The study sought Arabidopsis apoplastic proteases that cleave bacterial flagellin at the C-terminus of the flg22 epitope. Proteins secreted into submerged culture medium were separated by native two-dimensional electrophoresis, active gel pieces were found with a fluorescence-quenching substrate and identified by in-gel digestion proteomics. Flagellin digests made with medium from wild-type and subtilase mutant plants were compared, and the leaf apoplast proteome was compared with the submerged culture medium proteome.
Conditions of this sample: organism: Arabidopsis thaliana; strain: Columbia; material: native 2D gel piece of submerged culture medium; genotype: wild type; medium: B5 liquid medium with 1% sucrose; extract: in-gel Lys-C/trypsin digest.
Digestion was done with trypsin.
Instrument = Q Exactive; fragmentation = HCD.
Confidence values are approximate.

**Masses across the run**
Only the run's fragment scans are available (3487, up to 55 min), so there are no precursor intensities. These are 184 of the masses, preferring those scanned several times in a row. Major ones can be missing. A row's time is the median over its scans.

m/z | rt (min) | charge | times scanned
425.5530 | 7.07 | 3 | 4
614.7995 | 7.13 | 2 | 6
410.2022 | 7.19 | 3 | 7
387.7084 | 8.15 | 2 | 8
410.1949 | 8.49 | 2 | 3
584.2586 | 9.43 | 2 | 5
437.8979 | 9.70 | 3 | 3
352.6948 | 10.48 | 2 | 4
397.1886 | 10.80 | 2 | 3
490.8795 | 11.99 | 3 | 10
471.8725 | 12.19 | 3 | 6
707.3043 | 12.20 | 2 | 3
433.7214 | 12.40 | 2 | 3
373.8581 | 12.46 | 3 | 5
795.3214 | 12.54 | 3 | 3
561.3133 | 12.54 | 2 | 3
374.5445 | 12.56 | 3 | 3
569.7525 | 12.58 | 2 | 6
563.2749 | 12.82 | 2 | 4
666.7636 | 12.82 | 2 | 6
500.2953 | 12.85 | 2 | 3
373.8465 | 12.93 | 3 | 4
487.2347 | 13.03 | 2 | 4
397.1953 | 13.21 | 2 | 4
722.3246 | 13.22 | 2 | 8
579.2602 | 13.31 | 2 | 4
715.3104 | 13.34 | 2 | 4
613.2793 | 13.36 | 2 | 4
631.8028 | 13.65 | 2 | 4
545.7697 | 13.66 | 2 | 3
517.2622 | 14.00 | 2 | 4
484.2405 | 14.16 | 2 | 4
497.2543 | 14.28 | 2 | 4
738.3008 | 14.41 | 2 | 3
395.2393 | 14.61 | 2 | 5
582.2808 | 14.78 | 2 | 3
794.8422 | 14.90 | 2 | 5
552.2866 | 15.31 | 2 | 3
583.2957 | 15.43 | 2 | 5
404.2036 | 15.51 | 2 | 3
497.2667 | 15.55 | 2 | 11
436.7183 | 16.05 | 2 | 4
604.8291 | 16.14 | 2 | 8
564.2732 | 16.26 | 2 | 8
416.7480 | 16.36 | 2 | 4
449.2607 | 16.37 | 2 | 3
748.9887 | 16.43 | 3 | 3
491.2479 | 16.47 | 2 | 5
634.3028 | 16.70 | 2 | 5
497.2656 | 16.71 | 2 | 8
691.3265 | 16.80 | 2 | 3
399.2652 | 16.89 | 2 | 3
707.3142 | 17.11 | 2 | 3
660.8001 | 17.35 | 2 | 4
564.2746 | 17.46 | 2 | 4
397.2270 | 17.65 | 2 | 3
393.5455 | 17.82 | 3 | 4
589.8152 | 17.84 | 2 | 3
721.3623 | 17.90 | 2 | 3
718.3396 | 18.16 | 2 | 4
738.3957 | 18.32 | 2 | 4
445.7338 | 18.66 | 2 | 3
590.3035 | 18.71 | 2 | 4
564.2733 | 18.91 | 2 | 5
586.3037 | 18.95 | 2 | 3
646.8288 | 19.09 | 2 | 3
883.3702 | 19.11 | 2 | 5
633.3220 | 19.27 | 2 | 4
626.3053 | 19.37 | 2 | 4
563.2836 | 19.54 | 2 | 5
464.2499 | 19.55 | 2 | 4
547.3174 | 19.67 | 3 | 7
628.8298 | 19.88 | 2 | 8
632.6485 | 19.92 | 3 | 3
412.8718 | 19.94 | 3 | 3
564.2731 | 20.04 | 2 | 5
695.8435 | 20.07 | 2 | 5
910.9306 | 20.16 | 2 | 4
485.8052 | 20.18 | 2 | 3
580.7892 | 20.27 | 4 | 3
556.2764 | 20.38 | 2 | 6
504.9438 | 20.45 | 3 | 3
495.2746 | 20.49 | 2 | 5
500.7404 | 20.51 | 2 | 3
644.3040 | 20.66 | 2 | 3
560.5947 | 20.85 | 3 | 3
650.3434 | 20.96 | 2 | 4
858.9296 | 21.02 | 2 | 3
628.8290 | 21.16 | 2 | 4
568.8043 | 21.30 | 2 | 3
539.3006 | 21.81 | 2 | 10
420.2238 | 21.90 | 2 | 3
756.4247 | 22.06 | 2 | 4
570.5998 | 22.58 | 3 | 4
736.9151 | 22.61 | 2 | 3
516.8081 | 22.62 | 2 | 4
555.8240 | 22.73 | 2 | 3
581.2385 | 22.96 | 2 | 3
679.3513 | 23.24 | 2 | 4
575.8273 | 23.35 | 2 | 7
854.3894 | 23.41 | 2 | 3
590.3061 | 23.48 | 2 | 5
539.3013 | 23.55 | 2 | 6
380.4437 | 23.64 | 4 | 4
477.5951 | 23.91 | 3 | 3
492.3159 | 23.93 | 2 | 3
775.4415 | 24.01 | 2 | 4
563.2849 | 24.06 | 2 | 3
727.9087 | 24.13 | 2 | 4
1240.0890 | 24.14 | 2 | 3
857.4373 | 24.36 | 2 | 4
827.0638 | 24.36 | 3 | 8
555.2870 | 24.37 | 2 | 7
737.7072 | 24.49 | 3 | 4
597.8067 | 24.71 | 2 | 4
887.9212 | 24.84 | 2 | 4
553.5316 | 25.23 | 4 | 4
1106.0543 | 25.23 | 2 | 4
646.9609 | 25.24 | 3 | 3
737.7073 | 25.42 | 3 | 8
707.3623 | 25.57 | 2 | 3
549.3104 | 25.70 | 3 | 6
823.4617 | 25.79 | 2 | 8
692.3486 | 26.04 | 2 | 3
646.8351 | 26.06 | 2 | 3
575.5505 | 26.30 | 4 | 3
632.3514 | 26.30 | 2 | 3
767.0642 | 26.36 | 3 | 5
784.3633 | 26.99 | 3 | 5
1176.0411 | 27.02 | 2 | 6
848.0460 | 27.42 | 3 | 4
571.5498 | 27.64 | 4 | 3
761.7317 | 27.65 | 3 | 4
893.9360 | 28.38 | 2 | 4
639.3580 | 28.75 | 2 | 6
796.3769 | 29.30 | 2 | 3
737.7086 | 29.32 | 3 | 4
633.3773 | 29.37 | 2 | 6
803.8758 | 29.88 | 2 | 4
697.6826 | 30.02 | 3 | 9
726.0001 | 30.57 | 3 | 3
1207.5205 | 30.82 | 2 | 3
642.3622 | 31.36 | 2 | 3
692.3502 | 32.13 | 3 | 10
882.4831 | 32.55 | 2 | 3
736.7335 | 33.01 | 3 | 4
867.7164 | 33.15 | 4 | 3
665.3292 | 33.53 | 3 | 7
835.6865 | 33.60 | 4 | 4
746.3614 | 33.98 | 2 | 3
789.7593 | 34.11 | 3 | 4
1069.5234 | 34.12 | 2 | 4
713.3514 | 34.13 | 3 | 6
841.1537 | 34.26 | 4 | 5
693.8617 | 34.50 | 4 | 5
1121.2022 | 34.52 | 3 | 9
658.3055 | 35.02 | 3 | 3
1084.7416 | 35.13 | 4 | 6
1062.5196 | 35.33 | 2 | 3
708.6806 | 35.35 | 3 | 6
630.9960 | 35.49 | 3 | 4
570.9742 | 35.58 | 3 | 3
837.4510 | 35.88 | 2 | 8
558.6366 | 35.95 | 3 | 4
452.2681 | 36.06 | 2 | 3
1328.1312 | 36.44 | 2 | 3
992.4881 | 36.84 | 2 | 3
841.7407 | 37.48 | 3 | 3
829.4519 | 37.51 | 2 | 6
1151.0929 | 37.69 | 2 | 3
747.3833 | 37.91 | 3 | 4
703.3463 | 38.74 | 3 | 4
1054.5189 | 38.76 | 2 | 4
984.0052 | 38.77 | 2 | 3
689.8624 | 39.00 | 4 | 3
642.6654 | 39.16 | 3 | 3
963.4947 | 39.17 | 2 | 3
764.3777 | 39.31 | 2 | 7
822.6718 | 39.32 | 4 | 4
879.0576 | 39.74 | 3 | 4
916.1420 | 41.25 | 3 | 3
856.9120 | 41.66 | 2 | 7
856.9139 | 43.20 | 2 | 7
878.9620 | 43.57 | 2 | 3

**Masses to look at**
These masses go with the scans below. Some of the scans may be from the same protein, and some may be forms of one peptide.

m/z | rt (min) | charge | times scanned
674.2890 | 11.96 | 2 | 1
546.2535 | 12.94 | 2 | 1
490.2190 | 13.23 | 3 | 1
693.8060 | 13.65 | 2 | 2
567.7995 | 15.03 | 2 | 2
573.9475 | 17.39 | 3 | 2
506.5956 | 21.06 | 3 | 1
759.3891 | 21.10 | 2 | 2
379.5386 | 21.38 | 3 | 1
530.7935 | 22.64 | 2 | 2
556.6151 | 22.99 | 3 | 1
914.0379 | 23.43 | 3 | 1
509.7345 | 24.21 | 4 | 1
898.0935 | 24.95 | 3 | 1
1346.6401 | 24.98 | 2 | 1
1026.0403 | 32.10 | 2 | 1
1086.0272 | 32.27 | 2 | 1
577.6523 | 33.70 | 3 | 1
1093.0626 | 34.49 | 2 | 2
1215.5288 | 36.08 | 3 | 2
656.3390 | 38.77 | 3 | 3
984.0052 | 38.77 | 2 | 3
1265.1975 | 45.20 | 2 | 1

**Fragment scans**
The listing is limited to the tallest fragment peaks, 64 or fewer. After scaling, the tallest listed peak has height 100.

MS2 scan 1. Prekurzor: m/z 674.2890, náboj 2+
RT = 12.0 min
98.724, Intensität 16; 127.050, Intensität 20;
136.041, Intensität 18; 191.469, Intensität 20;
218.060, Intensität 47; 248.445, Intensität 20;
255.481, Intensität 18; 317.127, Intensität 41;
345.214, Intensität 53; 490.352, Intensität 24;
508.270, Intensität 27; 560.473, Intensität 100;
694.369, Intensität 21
Proposed peptide: C[Carbamidomethyl]GVAM[Oxidation]M[Oxidation]ASYPTK
P(correct): 0.90
Close rivals: n/a
Protein: Probable cysteine protease RD21C (RD21C, Q9LT78, Arabidopsis thaliana)
Peak identities: 218.060 is b2, 317.127 is b3, 345.214 is y3, 508.270 is y4

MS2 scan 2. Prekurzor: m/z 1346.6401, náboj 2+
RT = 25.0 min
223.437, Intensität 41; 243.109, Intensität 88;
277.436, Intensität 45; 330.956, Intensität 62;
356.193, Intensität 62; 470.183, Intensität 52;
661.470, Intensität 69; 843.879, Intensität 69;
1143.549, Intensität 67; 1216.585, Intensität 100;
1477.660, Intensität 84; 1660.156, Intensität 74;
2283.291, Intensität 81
Proposed peptide: NQIYGGLGPTDVC[Carbamidomethyl]TSANQELAADAAR
P(correct): 0.60
Close rivals: n/a
Protein: Beta-D-xylosidase 4 (BXL4, Q9FLG1, Arabidopsis thaliana), if the peptide is right
Peak identities: 243.109 is b2, 356.193 is b3, 1216.585 is y12, 1477.660 is y14

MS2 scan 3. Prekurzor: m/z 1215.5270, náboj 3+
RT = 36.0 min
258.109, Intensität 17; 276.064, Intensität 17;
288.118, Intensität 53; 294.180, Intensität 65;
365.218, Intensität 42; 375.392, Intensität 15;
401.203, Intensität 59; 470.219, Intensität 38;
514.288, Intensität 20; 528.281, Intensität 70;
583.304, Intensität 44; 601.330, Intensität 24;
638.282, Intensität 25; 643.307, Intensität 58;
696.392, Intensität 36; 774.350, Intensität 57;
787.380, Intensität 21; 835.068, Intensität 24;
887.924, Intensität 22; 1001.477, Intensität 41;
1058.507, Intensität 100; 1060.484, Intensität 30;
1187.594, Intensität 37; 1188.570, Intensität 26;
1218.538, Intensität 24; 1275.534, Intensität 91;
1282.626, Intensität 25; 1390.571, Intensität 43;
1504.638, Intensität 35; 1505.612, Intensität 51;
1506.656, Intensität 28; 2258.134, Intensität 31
Proposed peptide: TGELISLSEQELVDC[Carbamidomethyl]DTSYNDGC[Carbamidomethyl]GGGLMDYAFK
P(correct): 0.99
Close rivals: n/a
Protein: Probable cysteine protease RD21C (RD21C, Q9LT78, Arabidopsis thaliana)
Peak identities: 258.109 is int(EQ), 276.064 is int(DC[Carbamidomethyl]), 288.118 is b3, 294.180 is y2, 365.218 is y3, 401.203 is b4, 514.288 is b5, 528.281 is y4, 583.304 is b6-H2O, 601.330 is b6, 638.282 is y12(2+), 643.307 is y5, 696.392 is b7-H2O, 774.350 is y6, 1001.477 is y9, 1058.507 is y10, 1187.594 is b11, 1218.538 is y11, 1275.534 is y12, 1390.571 is y13, 1504.638 is y14

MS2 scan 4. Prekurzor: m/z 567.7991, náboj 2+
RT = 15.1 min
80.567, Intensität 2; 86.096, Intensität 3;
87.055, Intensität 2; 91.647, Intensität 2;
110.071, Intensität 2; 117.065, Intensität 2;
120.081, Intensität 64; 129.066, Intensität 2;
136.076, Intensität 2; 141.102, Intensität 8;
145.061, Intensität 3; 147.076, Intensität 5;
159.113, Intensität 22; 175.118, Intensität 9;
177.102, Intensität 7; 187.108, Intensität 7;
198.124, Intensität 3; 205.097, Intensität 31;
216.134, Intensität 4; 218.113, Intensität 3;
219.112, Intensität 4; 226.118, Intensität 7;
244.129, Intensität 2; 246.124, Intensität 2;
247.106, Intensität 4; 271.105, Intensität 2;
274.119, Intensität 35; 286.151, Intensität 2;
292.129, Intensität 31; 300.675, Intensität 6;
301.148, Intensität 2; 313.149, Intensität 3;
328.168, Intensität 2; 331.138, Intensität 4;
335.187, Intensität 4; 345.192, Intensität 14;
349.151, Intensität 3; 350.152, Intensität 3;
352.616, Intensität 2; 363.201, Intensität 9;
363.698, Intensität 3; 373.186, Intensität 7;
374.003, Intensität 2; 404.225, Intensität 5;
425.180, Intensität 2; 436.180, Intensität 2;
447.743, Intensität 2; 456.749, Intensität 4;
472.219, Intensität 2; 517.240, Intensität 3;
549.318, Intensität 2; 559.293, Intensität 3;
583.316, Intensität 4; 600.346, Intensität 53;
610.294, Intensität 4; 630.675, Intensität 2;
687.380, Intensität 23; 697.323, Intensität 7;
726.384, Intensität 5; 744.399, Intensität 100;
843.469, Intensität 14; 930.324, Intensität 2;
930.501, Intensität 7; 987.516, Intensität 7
Proposed peptide: FGSVGSPVTQR
P(correct): 0.99
Close rivals: n/a
Protein: Chitinase family protein (At1g02360, A0A1P8AWZ7, Arabidopsis thaliana)
Peak identities: 117.065 is int(GS-CO), 120.081 is immonium F, 145.061 is int(GS), 159.113 is int(SV-CO), 175.118 is y1, 177.102 is a2, 187.108 is int(SV), 205.097 is b2, 226.118 is int(GSV-H2O), 244.129 is int(GSV), 274.119 is b3-H2O, 286.151 is y2-NH3, 292.129 is b3, 300.675 is y5(2+), 301.148 is int(GSVG), 335.187 is y6-H2O(2+), 363.698 is y7-H2O(2+), 373.186 is b4-H2O, 404.225 is y3, 456.749 is y9-H2O(2+), 517.240 is b6-H2O, 583.316 is y5-NH3, 600.346 is y5, 687.380 is y6, 726.384 is y7-H2O, 744.399 is y7, 843.469 is y8, 930.501 is y9, 987.516 is y10

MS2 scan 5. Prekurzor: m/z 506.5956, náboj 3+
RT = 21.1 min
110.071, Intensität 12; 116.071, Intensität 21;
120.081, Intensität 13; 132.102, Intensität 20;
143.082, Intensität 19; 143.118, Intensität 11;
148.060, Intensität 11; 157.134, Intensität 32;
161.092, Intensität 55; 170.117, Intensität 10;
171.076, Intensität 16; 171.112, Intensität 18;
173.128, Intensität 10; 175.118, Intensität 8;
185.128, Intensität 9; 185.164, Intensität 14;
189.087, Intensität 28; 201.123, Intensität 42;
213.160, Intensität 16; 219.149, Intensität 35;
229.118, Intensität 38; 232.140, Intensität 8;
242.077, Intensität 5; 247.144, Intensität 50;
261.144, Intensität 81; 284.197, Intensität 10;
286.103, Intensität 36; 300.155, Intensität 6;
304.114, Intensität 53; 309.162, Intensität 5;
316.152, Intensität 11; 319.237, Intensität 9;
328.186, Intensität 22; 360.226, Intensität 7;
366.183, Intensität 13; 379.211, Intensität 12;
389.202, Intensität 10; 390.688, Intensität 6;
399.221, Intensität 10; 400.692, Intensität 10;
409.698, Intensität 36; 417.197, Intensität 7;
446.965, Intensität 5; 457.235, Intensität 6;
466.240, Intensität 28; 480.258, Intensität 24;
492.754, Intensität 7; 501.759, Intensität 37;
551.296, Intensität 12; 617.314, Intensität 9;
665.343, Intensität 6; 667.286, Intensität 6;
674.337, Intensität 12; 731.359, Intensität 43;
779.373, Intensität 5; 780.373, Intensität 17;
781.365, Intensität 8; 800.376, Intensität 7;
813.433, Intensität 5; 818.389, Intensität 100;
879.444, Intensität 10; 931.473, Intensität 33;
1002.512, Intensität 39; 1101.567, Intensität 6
Proposed peptide: TSDLVALSGGHTFGR
P(correct): 0.99
Close rivals: n/a
Protein: Peroxidase 22 (PER22, P24102, Arabidopsis thaliana)
Peak identities: 110.071 is immonium H, 120.081 is immonium F, 143.118 is int(VA-CO), 157.134 is int(AL-CO), 161.092 is a2, 171.076 is b2-H2O, 171.112 is int(VA), 173.128 is int(LS-CO), 175.118 is y1, 185.128 is int(AL), 185.164 is int(LV-CO), 189.087 is b2, 201.123 is int(LS), 213.160 is int(LV), 229.118 is int(DL), 232.140 is y2, 284.197 is int(LVA), 286.103 is b3-H2O, 300.155 is y5-H2O(2+), 304.114 is b3, 309.162 is y5(2+), 316.152 is int(SDL), 328.186 is int(DLV), 366.183 is y7(2+), 379.211 is y3, 389.202 is a4, 399.221 is int(DLVA), 400.692 is y8-H2O(2+), 409.698 is y8(2+), 417.197 is b4, 457.235 is y9-H2O(2+), 466.240 is y9(2+), 480.258 is y4, 492.754 is y10-H2O(2+), 501.759 is y10(2+), 551.296 is y11(2+), 617.314 is y5, 665.343 is y13(2+), 674.337 is y6, 731.359 is y7, 800.376 is y8-H2O, 818.389 is y8, 931.473 is y9, 1002.512 is y10

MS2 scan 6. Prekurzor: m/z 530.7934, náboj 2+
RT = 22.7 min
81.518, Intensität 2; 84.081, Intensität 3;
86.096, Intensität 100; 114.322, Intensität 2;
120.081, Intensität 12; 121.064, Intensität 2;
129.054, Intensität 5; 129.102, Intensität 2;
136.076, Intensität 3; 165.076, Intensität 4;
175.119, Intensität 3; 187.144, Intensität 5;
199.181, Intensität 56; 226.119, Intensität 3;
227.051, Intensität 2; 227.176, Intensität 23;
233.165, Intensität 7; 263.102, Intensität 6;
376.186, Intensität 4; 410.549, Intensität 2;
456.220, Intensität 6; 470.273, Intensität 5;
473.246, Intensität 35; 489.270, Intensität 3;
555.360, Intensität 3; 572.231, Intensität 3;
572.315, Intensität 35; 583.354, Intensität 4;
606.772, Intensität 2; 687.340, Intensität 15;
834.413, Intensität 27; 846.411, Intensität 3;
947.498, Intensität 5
Proposed peptide: ILFDVPNSR
P(correct): 0.99
Close rivals: n/a
Protein: Aspartyl protease AED3 (AED3, O04496, Arabidopsis thaliana)
Peak identities: 86.096 is immonium L/I, 120.081 is immonium F, 175.119 is y1, 199.181 is a2, 227.176 is b2, 263.102 is int(FD), 376.186 is int(LFD), 456.220 is y4-NH3, 473.246 is y4, 489.270 is b4, 572.315 is y5, 687.340 is y6, 834.413 is y7, 947.498 is y8

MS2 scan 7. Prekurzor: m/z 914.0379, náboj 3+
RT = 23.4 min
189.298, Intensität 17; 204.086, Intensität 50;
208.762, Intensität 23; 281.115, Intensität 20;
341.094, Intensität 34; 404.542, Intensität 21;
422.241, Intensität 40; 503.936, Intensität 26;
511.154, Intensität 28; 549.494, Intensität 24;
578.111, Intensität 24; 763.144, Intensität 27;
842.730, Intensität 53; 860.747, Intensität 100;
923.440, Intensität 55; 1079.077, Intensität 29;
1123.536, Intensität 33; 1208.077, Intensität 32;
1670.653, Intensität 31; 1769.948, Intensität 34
Proposed peptide: EC[Carbamidomethyl]SADGGEGDAC[Carbamidomethyl]ASSYTVC[Carbamidomethyl]NNIFQK
P(correct): 0.60
Close rivals: n/a
Protein: Serine carboxypeptidase-like 48 (SCPL48, Q56WF8, Arabidopsis thaliana), if the peptide is right
Peak identities: 422.241 is y3, 923.440 is y7, 1123.536 is y9

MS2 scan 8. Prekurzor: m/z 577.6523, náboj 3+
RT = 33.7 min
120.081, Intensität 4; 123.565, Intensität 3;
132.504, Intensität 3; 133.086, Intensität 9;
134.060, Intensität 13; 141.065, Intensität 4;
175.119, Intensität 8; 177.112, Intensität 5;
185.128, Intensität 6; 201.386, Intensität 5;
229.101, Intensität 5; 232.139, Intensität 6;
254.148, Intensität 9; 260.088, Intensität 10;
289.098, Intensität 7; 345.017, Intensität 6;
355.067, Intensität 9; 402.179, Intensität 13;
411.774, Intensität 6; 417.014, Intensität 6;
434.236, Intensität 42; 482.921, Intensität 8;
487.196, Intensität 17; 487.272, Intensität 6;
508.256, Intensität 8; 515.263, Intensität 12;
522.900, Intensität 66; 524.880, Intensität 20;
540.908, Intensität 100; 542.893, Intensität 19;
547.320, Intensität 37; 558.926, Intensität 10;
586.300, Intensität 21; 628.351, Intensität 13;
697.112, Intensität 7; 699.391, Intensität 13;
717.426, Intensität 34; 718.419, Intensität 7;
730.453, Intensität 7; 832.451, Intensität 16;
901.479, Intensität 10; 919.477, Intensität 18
Proposed peptide: IC[Carbamidomethyl]AGILAISDGLLTTGR
P(correct): 0.98
Close rivals: n/a
Protein: Extensin-like protein (At4g22470, Q9SUX2, Arabidopsis thaliana)
Peak identities: 175.119 is y1, 232.139 is y2, 260.088 is int(SDG), 289.098 is int(C[Carbamidomethyl]AG), 402.179 is b4, 434.236 is y4, 487.272 is a5, 515.263 is b5, 547.320 is y5, 628.351 is b6, 699.391 is b7, 717.426 is y7, 832.451 is y8, 901.479 is y9-H2O, 919.477 is y9

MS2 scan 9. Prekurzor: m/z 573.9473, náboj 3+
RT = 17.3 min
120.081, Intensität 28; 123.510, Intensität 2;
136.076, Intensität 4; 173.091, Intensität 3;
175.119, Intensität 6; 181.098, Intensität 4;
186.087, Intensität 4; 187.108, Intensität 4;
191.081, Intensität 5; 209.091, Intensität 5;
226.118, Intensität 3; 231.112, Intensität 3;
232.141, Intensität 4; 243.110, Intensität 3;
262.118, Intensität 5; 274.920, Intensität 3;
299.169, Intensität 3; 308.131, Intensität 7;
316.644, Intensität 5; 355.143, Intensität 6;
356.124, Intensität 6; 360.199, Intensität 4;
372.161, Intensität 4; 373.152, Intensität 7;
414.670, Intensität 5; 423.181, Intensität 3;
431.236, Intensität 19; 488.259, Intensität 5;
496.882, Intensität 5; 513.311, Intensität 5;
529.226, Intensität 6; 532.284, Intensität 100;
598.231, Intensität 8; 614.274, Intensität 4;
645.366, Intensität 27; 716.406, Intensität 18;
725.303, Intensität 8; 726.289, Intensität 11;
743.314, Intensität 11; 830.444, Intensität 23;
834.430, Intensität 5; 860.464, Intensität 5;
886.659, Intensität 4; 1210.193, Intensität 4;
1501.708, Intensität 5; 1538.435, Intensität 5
Proposed peptide: QPM[Oxidation]QNQFNAITAQGR
P(correct): 0.99
Close rivals: n/a
Protein: Probable pectinesterase/pectinesterase inhibitor 41 (PME41, Q8RXK7, Arabidopsis thaliana)
Peak identities: 120.081 is immonium F, 173.091 is int(TA), 175.119 is y1, 186.087 is int(NA), 209.091 is b2-NH3, 226.118 is b2, 232.141 is y2, 243.110 is int(QN), 262.118 is int(FN), 299.169 is int(NAI), 355.143 is b3-H2O, 356.124 is b3-NH3, 360.199 is y3, 373.152 is b3, 431.236 is y4, 532.284 is y5, 598.231 is b5-NH3, 645.366 is y6, 716.406 is y7, 725.303 is b6-H2O, 726.289 is b6-NH3, 743.314 is b6, 830.444 is y8

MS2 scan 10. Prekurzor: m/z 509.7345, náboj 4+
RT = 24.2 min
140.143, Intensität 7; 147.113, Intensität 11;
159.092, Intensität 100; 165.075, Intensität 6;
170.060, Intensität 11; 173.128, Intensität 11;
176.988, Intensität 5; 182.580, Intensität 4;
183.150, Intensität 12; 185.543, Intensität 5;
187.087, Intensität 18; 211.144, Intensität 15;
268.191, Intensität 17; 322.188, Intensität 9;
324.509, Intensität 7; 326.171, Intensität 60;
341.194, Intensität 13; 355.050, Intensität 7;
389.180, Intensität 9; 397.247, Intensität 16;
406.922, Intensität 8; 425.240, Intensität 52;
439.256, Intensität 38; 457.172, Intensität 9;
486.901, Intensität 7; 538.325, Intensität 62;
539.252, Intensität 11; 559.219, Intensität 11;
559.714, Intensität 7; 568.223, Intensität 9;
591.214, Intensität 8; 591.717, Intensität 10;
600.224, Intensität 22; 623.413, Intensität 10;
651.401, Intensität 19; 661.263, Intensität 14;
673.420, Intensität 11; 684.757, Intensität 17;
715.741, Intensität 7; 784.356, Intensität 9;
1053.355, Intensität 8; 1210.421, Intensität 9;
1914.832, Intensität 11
Proposed peptide: IPLDVIWNDDDHM[Oxidation]DGHK
P(correct): 0.90
Close rivals: n/a
Protein: Alpha-xylosidase 1 (XYL1, Q9S7Y7, Arabidopsis thaliana)
Peak identities: 147.113 is y1, 159.092 is immonium W, 183.150 is a2, 211.144 is b2, 326.171 is int(PLD), 341.194 is y3, 425.240 is int(PLDV), 439.256 is b4, 538.325 is b5, 568.223 is y10-CH4SO(2+), 591.214 is y10-H2O(2+), 591.717 is y10-H2O(2+) iso1, 600.224 is y10(2+), 684.757 is y11-NH3(2+)

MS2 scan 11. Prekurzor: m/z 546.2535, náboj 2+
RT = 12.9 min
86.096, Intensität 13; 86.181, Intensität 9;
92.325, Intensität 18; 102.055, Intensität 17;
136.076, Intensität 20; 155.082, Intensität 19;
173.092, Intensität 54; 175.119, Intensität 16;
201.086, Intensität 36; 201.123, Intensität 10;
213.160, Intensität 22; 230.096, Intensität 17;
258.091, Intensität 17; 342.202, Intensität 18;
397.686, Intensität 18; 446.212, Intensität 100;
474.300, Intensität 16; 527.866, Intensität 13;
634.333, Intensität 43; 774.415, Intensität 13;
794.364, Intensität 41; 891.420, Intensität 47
Proposed peptide: AEPC[Carbamidomethyl]C[Carbamidomethyl]SIVR
P(correct): 0.99
Close rivals: n/a
Protein: Extensin-like protein (At4g22470, Q9SUX2, Arabidopsis thaliana)
Peak identities: 86.096 is immonium L/I, 102.055 is immonium E, 173.092 is a2, 175.119 is y1, 201.086 is b2, 201.123 is int(SI), 213.160 is int(IV), 230.096 is int(PC[Carbamidomethyl]-CO), 258.091 is int(PC[Carbamidomethyl]), 397.686 is y6(2+), 446.212 is y7(2+), 474.300 is y4, 634.333 is y5, 794.364 is y6, 891.420 is y7

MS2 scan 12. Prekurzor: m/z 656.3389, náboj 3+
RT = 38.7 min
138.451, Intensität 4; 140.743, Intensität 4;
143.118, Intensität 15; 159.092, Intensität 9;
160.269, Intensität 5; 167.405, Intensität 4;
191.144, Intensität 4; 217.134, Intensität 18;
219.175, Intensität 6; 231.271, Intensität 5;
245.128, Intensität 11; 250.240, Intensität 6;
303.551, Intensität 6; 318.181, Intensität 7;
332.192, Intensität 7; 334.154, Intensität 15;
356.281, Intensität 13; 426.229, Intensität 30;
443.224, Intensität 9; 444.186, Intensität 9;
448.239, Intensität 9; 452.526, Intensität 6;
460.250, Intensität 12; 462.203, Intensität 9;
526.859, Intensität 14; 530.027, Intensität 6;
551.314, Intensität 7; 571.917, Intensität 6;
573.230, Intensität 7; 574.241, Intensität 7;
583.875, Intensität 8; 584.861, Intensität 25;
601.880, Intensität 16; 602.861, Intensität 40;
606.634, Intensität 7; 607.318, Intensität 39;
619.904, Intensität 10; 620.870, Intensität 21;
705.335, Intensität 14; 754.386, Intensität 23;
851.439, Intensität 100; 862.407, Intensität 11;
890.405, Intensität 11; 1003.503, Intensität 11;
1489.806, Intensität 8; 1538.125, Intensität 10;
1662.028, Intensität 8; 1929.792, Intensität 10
Proposed peptide: GIFWQEEIIPFFQNAK
P(correct): 0.99
Close rivals: n/a
Protein: UDP-arabinopyranose mutase 2 (RGP2, Q9LFW1, Arabidopsis thaliana)
Peak identities: 143.118 is a2, 159.092 is immonium W, 217.134 is int(PF-CO), 245.128 is int(PF), 318.181 is b3, 332.192 is y3, 334.154 is int(FW), 443.224 is y4-NH3, 444.186 is int(WQE), 460.250 is y4, 573.230 is int(WQEE), 607.318 is y5, 705.335 is int(PFFQNA), 754.386 is y6, 851.439 is y7, 862.407 is a7, 890.405 is b7

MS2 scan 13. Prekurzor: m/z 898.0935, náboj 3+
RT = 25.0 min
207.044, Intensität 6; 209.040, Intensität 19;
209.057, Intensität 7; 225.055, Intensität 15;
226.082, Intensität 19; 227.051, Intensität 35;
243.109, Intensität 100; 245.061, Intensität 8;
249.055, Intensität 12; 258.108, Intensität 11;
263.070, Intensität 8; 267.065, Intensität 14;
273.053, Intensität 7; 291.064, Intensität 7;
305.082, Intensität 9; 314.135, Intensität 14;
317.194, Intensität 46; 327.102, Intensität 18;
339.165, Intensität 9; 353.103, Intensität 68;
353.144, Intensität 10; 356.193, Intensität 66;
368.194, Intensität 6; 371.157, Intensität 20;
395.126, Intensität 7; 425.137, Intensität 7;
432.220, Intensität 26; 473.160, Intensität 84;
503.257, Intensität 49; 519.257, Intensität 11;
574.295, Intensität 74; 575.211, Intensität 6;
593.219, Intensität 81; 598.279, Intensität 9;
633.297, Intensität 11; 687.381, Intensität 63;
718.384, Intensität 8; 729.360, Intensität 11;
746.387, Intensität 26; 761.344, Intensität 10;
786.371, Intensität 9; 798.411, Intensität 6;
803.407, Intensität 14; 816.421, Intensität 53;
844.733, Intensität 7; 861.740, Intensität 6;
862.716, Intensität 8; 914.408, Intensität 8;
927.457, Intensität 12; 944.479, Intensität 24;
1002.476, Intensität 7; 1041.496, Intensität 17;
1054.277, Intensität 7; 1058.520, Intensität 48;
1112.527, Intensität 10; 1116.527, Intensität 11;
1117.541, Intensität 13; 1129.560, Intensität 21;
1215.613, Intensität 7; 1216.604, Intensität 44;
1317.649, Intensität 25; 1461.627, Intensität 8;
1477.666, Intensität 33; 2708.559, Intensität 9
Proposed peptide: NQIYGGLGPTDVC[Carbamidomethyl]TSANQELAADAAR
P(correct): 0.99
Close rivals: n/a
Protein: Beta-D-xylosidase 4 (BXL4, Q9FLG1, Arabidopsis thaliana)
Peak identities: 226.082 is b2-NH3, 243.109 is b2, 258.108 is int(QE), 314.135 is int(PTD), 317.194 is y3, 339.165 is b3-NH3, 356.193 is b3, 371.157 is int(GPTD), 432.220 is y4, 503.257 is y5, 519.257 is b4, 574.295 is y6, 633.297 is b6, 687.381 is y7, 718.384 is a7, 729.360 is b7-NH3, 746.387 is b7, 786.371 is b8-NH3, 798.411 is y8-H2O, 803.407 is b8, 816.421 is y8, 927.457 is y9-NH3, 944.479 is y9, 1041.496 is y10-NH3, 1058.520 is y10, 1112.527 is y11-NH3, 1116.527 is b11, 1129.560 is y11, 1215.613 is b12, 1216.604 is y12, 1317.649 is y13, 1477.666 is y14

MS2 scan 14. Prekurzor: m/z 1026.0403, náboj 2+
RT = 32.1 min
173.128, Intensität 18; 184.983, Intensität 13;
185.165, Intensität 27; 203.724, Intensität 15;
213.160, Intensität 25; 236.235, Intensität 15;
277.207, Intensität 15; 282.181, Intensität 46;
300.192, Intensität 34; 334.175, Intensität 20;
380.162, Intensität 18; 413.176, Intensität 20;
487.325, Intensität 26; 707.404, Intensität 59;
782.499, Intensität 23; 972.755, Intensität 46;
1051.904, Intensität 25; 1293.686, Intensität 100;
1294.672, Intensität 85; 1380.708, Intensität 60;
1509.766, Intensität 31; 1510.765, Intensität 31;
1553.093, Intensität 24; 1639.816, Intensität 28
Proposed peptide: LVSIEESPDGGFIGYLQVK
P(correct): 0.90
Close rivals: n/a
Protein: Alpha-xylosidase 1 (XYL1, Q9S7Y7, Arabidopsis thaliana)
Peak identities: 185.165 is a2, 213.160 is b2, 282.181 is b3-H2O, 300.192 is b3, 334.175 is int(IGY), 487.325 is y4, 707.404 is y6, 1293.686 is y12, 1380.708 is y13, 1509.766 is y14, 1510.765 is y14 iso1

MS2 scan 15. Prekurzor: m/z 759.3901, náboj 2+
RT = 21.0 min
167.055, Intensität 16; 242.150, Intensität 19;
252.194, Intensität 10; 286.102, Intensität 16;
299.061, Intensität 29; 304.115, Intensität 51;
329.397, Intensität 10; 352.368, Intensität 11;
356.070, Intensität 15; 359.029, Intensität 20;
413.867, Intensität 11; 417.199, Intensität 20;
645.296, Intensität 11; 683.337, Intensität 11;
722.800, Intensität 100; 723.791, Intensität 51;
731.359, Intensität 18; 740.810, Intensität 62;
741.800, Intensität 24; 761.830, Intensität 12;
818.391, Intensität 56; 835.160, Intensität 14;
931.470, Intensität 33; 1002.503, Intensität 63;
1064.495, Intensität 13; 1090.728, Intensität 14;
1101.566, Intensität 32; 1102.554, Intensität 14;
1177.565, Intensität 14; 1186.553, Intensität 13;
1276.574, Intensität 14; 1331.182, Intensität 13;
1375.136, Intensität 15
The same neutral mass as scan 5, in a different charge state and at about the same time. The peaks in common include scan 5's b3, b4, y7, y8, y9 and y10.
Proposed peptide: TSDLVALSGGHTFGR
P(correct): 0.90
Close rivals: n/a
Protein: Peroxidase 22 (PER22, P24102, Arabidopsis thaliana)
Peak identities: 286.102 is b3-H2O, 304.115 is b3, 417.199 is b4, 731.359 is y7, 818.391 is y8, 931.470 is y9, 1002.503 is y10, 1101.566 is y11

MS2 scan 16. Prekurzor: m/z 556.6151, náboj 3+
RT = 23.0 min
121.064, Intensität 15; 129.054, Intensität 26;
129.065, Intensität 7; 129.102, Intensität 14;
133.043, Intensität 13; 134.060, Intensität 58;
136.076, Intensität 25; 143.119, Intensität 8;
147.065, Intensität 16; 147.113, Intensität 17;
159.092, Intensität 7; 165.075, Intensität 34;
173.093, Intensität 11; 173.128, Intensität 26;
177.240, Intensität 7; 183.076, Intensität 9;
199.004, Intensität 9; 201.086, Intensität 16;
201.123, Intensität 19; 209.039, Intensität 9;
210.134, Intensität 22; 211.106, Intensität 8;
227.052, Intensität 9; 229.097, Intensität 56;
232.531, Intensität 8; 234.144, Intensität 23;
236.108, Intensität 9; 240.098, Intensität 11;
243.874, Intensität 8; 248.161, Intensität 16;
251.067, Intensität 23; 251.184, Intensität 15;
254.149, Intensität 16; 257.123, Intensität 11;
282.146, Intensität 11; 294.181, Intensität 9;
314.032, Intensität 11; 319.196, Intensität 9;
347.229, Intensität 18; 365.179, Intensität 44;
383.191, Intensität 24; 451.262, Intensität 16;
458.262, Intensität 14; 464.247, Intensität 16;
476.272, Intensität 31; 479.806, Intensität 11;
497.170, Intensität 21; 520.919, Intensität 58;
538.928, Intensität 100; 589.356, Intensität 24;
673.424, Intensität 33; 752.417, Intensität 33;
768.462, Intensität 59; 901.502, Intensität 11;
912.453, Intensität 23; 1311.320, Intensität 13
Proposed peptide: EAVTVQQC[Carbamidomethyl]YIELSK
P(correct): 0.99
Close rivals: n/a
Protein: UDP-arabinopyranose mutase 2 (RGP2, Q9LFW1, Arabidopsis thaliana)
Peak identities: 129.102 is y1-H2O, 133.043 is immonium C(cam), 136.076 is immonium Y, 147.113 is y1, 173.093 is a2, 183.076 is b2-H2O, 201.086 is b2, 234.144 is y2, 282.146 is b3-H2O, 347.229 is y3, 383.191 is b4-H2O, 458.262 is y4-H2O, 476.272 is y4, 589.356 is y5, 752.417 is y6, 912.453 is y7

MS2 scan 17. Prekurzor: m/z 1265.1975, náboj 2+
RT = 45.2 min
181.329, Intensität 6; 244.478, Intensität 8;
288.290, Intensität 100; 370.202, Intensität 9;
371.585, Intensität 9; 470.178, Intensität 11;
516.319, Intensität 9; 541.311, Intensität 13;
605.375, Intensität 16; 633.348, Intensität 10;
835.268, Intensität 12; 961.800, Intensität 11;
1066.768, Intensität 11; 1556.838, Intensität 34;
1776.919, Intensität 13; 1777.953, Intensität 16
Proposed peptide: IAGILWVGYPGEAGGIAIADIIFGR
P(correct): 0.60
Close rivals: n/a
Protein: Beta-D-xylosidase 4 (BXL4, Q9FLG1, Arabidopsis thaliana), if the peptide is right
Peak identities: 605.375 is y5, 1556.838 is y16, 1776.919 is y18

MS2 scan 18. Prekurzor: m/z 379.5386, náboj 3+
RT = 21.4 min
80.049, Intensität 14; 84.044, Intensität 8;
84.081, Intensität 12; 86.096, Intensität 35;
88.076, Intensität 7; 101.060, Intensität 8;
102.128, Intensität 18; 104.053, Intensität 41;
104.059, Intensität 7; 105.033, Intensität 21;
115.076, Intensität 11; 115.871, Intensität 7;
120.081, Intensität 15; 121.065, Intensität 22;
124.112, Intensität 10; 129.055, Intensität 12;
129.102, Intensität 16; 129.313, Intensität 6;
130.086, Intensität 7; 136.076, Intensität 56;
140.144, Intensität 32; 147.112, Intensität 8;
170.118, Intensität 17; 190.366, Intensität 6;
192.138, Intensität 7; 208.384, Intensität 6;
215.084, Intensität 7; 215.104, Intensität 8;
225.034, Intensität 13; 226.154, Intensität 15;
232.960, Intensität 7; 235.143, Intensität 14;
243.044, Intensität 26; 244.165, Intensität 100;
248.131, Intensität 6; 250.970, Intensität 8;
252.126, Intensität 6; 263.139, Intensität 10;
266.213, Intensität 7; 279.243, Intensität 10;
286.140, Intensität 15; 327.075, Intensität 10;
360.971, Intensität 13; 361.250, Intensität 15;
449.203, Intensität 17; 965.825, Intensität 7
Proposed peptide: YVDAVMTIPK
P(correct): 0.90
Close rivals: n/a
Protein: UDP-arabinopyranose mutase 2 (RGP2, Q9LFW1, Arabidopsis thaliana) (or a close relative)
Peak identities: 84.081 is immonium K-NH3, 86.096 is immonium L/I, 104.053 is immonium M, 129.102 is y1-H2O, 130.086 is y1-NH3, 136.076 is immonium Y, 147.112 is y1, 226.154 is y2-H2O, 235.143 is a2, 244.165 is y2, 263.139 is b2, 286.140 is int(VDA), 449.203 is b4

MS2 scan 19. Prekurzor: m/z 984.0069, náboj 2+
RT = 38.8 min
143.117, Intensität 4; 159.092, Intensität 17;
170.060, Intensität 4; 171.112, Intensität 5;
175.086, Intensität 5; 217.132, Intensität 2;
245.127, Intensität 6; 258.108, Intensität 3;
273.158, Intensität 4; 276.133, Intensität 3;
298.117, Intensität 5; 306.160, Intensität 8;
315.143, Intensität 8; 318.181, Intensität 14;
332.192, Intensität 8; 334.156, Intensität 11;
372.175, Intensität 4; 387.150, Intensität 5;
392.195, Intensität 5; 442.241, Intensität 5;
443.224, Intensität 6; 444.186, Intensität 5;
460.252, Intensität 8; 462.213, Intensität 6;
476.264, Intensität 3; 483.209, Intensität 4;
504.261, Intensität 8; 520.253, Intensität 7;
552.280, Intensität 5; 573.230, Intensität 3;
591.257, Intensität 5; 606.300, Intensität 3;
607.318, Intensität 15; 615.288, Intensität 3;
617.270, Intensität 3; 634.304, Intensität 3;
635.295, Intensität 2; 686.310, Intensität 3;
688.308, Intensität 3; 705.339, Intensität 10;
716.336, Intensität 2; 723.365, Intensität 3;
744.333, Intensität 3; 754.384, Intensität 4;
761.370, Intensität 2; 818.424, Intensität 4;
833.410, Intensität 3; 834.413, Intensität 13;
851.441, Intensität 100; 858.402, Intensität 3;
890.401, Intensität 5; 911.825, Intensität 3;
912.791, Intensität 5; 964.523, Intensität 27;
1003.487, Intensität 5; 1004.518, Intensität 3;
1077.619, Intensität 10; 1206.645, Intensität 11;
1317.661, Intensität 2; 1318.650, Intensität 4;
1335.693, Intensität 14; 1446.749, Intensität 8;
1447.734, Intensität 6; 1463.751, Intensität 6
Same neutral mass as scan 12, in a different charge state and at about the same time. The peaks in common include that scan's b3, b7, y3, y4, y5, y6 and y7.
Proposed peptide: GIFWQEEIIPFFQNAK
P(correct): 0.99
Close rivals: n/a
Protein: UDP-arabinopyranose mutase 2 (RGP2, Q9LFW1, Arabidopsis thaliana)
Peak identities: 143.117 is a2, 159.092 is immonium W, 171.112 is b2, 217.132 is int(PF-CO), 245.127 is int(PF), 258.108 is int(QE), 276.133 is int(FQ), 306.160 is int(FW-CO), 315.143 is int(WQ), 318.181 is b3, 332.192 is y3, 334.156 is int(FW), 372.175 is int(EEI), 387.150 is int(QEE), 392.195 is int(PFF), 442.241 is y4-H2O, 443.224 is y4-NH3, 444.186 is int(WQE), 460.252 is y4, 462.213 is int(FWQ), 476.264 is a4, 504.261 is b4, 520.253 is int(PFFQ), 573.230 is int(WQEE), 591.257 is int(FWQE), 607.318 is y5, 615.288 is b5-NH3, 705.339 is int(PFFQNA), 744.333 is b6-NH3, 754.384 is y6, 834.413 is y7-NH3, 851.441 is y7, 890.401 is b7, 964.523 is y8, 1003.487 is b8, 1077.619 is y9, 1206.645 is y10, 1335.693 is y11, 1463.751 is y12

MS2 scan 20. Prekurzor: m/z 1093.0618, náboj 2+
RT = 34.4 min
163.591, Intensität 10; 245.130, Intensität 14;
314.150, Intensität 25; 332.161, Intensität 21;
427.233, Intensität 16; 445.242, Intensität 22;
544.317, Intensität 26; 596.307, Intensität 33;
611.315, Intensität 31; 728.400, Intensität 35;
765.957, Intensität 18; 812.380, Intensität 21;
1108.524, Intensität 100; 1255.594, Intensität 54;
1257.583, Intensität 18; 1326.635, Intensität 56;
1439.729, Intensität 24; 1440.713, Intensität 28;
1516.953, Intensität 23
Proposed peptide: TTPFSLVIAFPAGASEGYATGK
P(correct): 0.90
Close rivals: n/a
Protein: Alpha-xylosidase 1 (XYL1, Q9S7Y7, Arabidopsis thaliana)
Peak identities: 245.130 is int(PF), 314.150 is int(PFS-H2O), 332.161 is int(PFS), 544.317 is int(PFSLV), 596.307 is y6, 728.400 is b7-H2O, 812.380 is y8, 1108.524 is y12, 1255.594 is y13, 1326.635 is y14, 1439.729 is y15

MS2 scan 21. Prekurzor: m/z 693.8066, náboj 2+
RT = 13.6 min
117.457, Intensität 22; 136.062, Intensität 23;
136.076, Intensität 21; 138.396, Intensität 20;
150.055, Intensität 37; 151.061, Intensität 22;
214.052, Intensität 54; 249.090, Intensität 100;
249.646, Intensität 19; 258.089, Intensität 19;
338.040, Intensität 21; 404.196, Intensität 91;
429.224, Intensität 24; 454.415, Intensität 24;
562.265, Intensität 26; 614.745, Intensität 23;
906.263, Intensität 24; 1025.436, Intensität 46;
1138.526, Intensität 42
Proposed peptide: TM[Oxidation]IGNYEGTPC[Carbamidomethyl]K
P(correct): 0.90
Close rivals: n/a
Protein: Beta-D-xylosidase 4 (BXL4, Q9FLG1, Arabidopsis thaliana)
Peak identities: 136.076 is immonium Y, 249.090 is b2, 258.089 is int(PC[Carbamidomethyl]), 404.196 is y3, 562.265 is y5, 1025.436 is y9, 1138.526 is y10

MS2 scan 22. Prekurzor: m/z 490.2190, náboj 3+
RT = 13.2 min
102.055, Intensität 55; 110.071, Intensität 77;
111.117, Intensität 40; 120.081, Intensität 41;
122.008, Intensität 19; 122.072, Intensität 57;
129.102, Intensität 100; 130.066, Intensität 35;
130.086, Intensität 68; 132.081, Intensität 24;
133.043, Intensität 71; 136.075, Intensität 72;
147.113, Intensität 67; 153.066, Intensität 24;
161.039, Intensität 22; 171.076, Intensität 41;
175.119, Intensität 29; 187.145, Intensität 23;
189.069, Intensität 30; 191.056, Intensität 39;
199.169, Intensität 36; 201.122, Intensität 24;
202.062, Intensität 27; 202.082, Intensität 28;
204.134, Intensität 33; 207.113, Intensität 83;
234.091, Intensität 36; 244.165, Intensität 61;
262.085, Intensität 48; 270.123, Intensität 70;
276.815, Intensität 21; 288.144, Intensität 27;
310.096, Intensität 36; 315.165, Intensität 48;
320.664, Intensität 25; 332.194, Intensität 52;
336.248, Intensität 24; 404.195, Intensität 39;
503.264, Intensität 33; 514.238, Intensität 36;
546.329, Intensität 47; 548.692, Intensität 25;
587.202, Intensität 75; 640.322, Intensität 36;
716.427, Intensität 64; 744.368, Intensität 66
Proposed peptide: no reliable match

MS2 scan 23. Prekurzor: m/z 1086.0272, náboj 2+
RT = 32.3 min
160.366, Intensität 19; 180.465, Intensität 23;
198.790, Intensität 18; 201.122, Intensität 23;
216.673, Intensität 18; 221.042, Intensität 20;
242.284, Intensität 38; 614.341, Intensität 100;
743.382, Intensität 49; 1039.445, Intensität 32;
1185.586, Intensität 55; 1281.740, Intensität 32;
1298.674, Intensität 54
Proposed peptide: TVFM[Oxidation]QSYIDEVVEPVGWR
P(correct): 0.90
Close rivals: n/a
Protein: Probable pectinesterase/pectinesterase inhibitor 41 (PME41, Q8RXK7, Arabidopsis thaliana)
Peak identities: 201.122 is b2, 614.341 is y5, 743.382 is y6, 1185.586 is y10, 1298.674 is y11

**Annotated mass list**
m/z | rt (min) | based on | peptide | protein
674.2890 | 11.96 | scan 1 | C[Carbamidomethyl]GVAM[Oxidation]M[Oxidation]ASYPTK | RD21C
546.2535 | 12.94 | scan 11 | AEPC[Carbamidomethyl]C[Carbamidomethyl]SIVR | Extensin-like protein (Q9SUX2)
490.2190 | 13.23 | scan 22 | unlabelled | -
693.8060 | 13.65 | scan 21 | TM[Oxidation]IGNYEGTPC[Carbamidomethyl]K | BXL4
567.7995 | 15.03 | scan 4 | FGSVGSPVTQR | Chitinase family protein (A0A1P8AWZ7)
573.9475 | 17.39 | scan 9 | QPM[Oxidation]QNQFNAITAQGR | PME41
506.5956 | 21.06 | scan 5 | TSDLVALSGGHTFGR | PER22
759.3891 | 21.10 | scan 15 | TSDLVALSGGHTFGR | PER22
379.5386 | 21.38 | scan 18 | YVDAVMTIPK | RGP2 (or a close relative)
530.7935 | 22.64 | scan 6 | ILFDVPNSR | AED3
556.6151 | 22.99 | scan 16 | EAVTVQQC[Carbamidomethyl]YIELSK | RGP2
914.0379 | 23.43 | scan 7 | EC[Carbamidomethyl]SADGGEGDAC[Carbamidomethyl]ASSYTVC[Carbamidomethyl]NNIFQK (uncertain) | SCPL48, if the peptide is right
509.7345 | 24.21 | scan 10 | IPLDVIWNDDDHM[Oxidation]DGHK | XYL1
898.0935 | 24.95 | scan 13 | NQIYGGLGPTDVC[Carbamidomethyl]TSANQELAADAAR | BXL4
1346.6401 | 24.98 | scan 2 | NQIYGGLGPTDVC[Carbamidomethyl]TSANQELAADAAR (uncertain) | BXL4, if the peptide is right
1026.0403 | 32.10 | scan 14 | LVSIEESPDGGFIGYLQVK | XYL1
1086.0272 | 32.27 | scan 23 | TVFM[Oxidation]QSYIDEVVEPVGWR | PME41
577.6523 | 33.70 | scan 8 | IC[Carbamidomethyl]AGILAISDGLLTTGR | Extensin-like protein (Q9SUX2)
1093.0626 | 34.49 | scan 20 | TTPFSLVIAFPAGASEGYATGK | XYL1
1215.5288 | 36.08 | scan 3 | TGELISLSEQELVDC[Carbamidomethyl]DTSYNDGC[Carbamidomethyl]GGGLMDYAFK | RD21C
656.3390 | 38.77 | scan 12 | GIFWQEEIIPFFQNAK | RGP2
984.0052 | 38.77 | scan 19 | GIFWQEEIIPFFQNAK | RGP2
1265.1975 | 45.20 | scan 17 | IAGILWVGYPGEAGGIAIADIIFGR (uncertain) | BXL4, if the peptide is right

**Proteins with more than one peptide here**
- Scans 1 and 3: 2 peptides of Probable cysteine protease RD21C (RD21C, Q9LT78, Arabidopsis thaliana). These scans cover residues 170-202 and 335-346 of its 452 residues.
- Scans 8 and 11: 2 peptides of Extensin-like protein (At4g22470, Q9SUX2, Arabidopsis thaliana). These scans cover residues 189-205 and 327-335 of its 379 residues.
- Scans 9 and 23: 2 peptides of Probable pectinesterase/pectinesterase inhibitor 41 (PME41, Q8RXK7, Arabidopsis thaliana). These scans cover residues 429-443 and 486-503 of its 573 residues.
- Scans 10, 14 and 20: 3 peptides of Alpha-xylosidase 1 (XYL1, Q9S7Y7, Arabidopsis thaliana). These scans cover residues 37-55, 320-336 and 769-790 of its 915 residues.
- Scans 12, 16, 18 and 19: 3 peptides of UDP-arabinopyranose mutase 2 (RGP2, Q9LFW1, Arabidopsis thaliana). These scans cover residues 199-208, 289-304 and 308-321 of its 360 residues. 1 of the peptides could also come from a close relative.
- Scans 13 and 21: 2 peptides of Beta-D-xylosidase 4 (BXL4, Q9FLG1, Arabidopsis thaliana). These scans cover residues 386-411 and 445-456 of its 784 residues. Scans 2 and 17 may belong here too.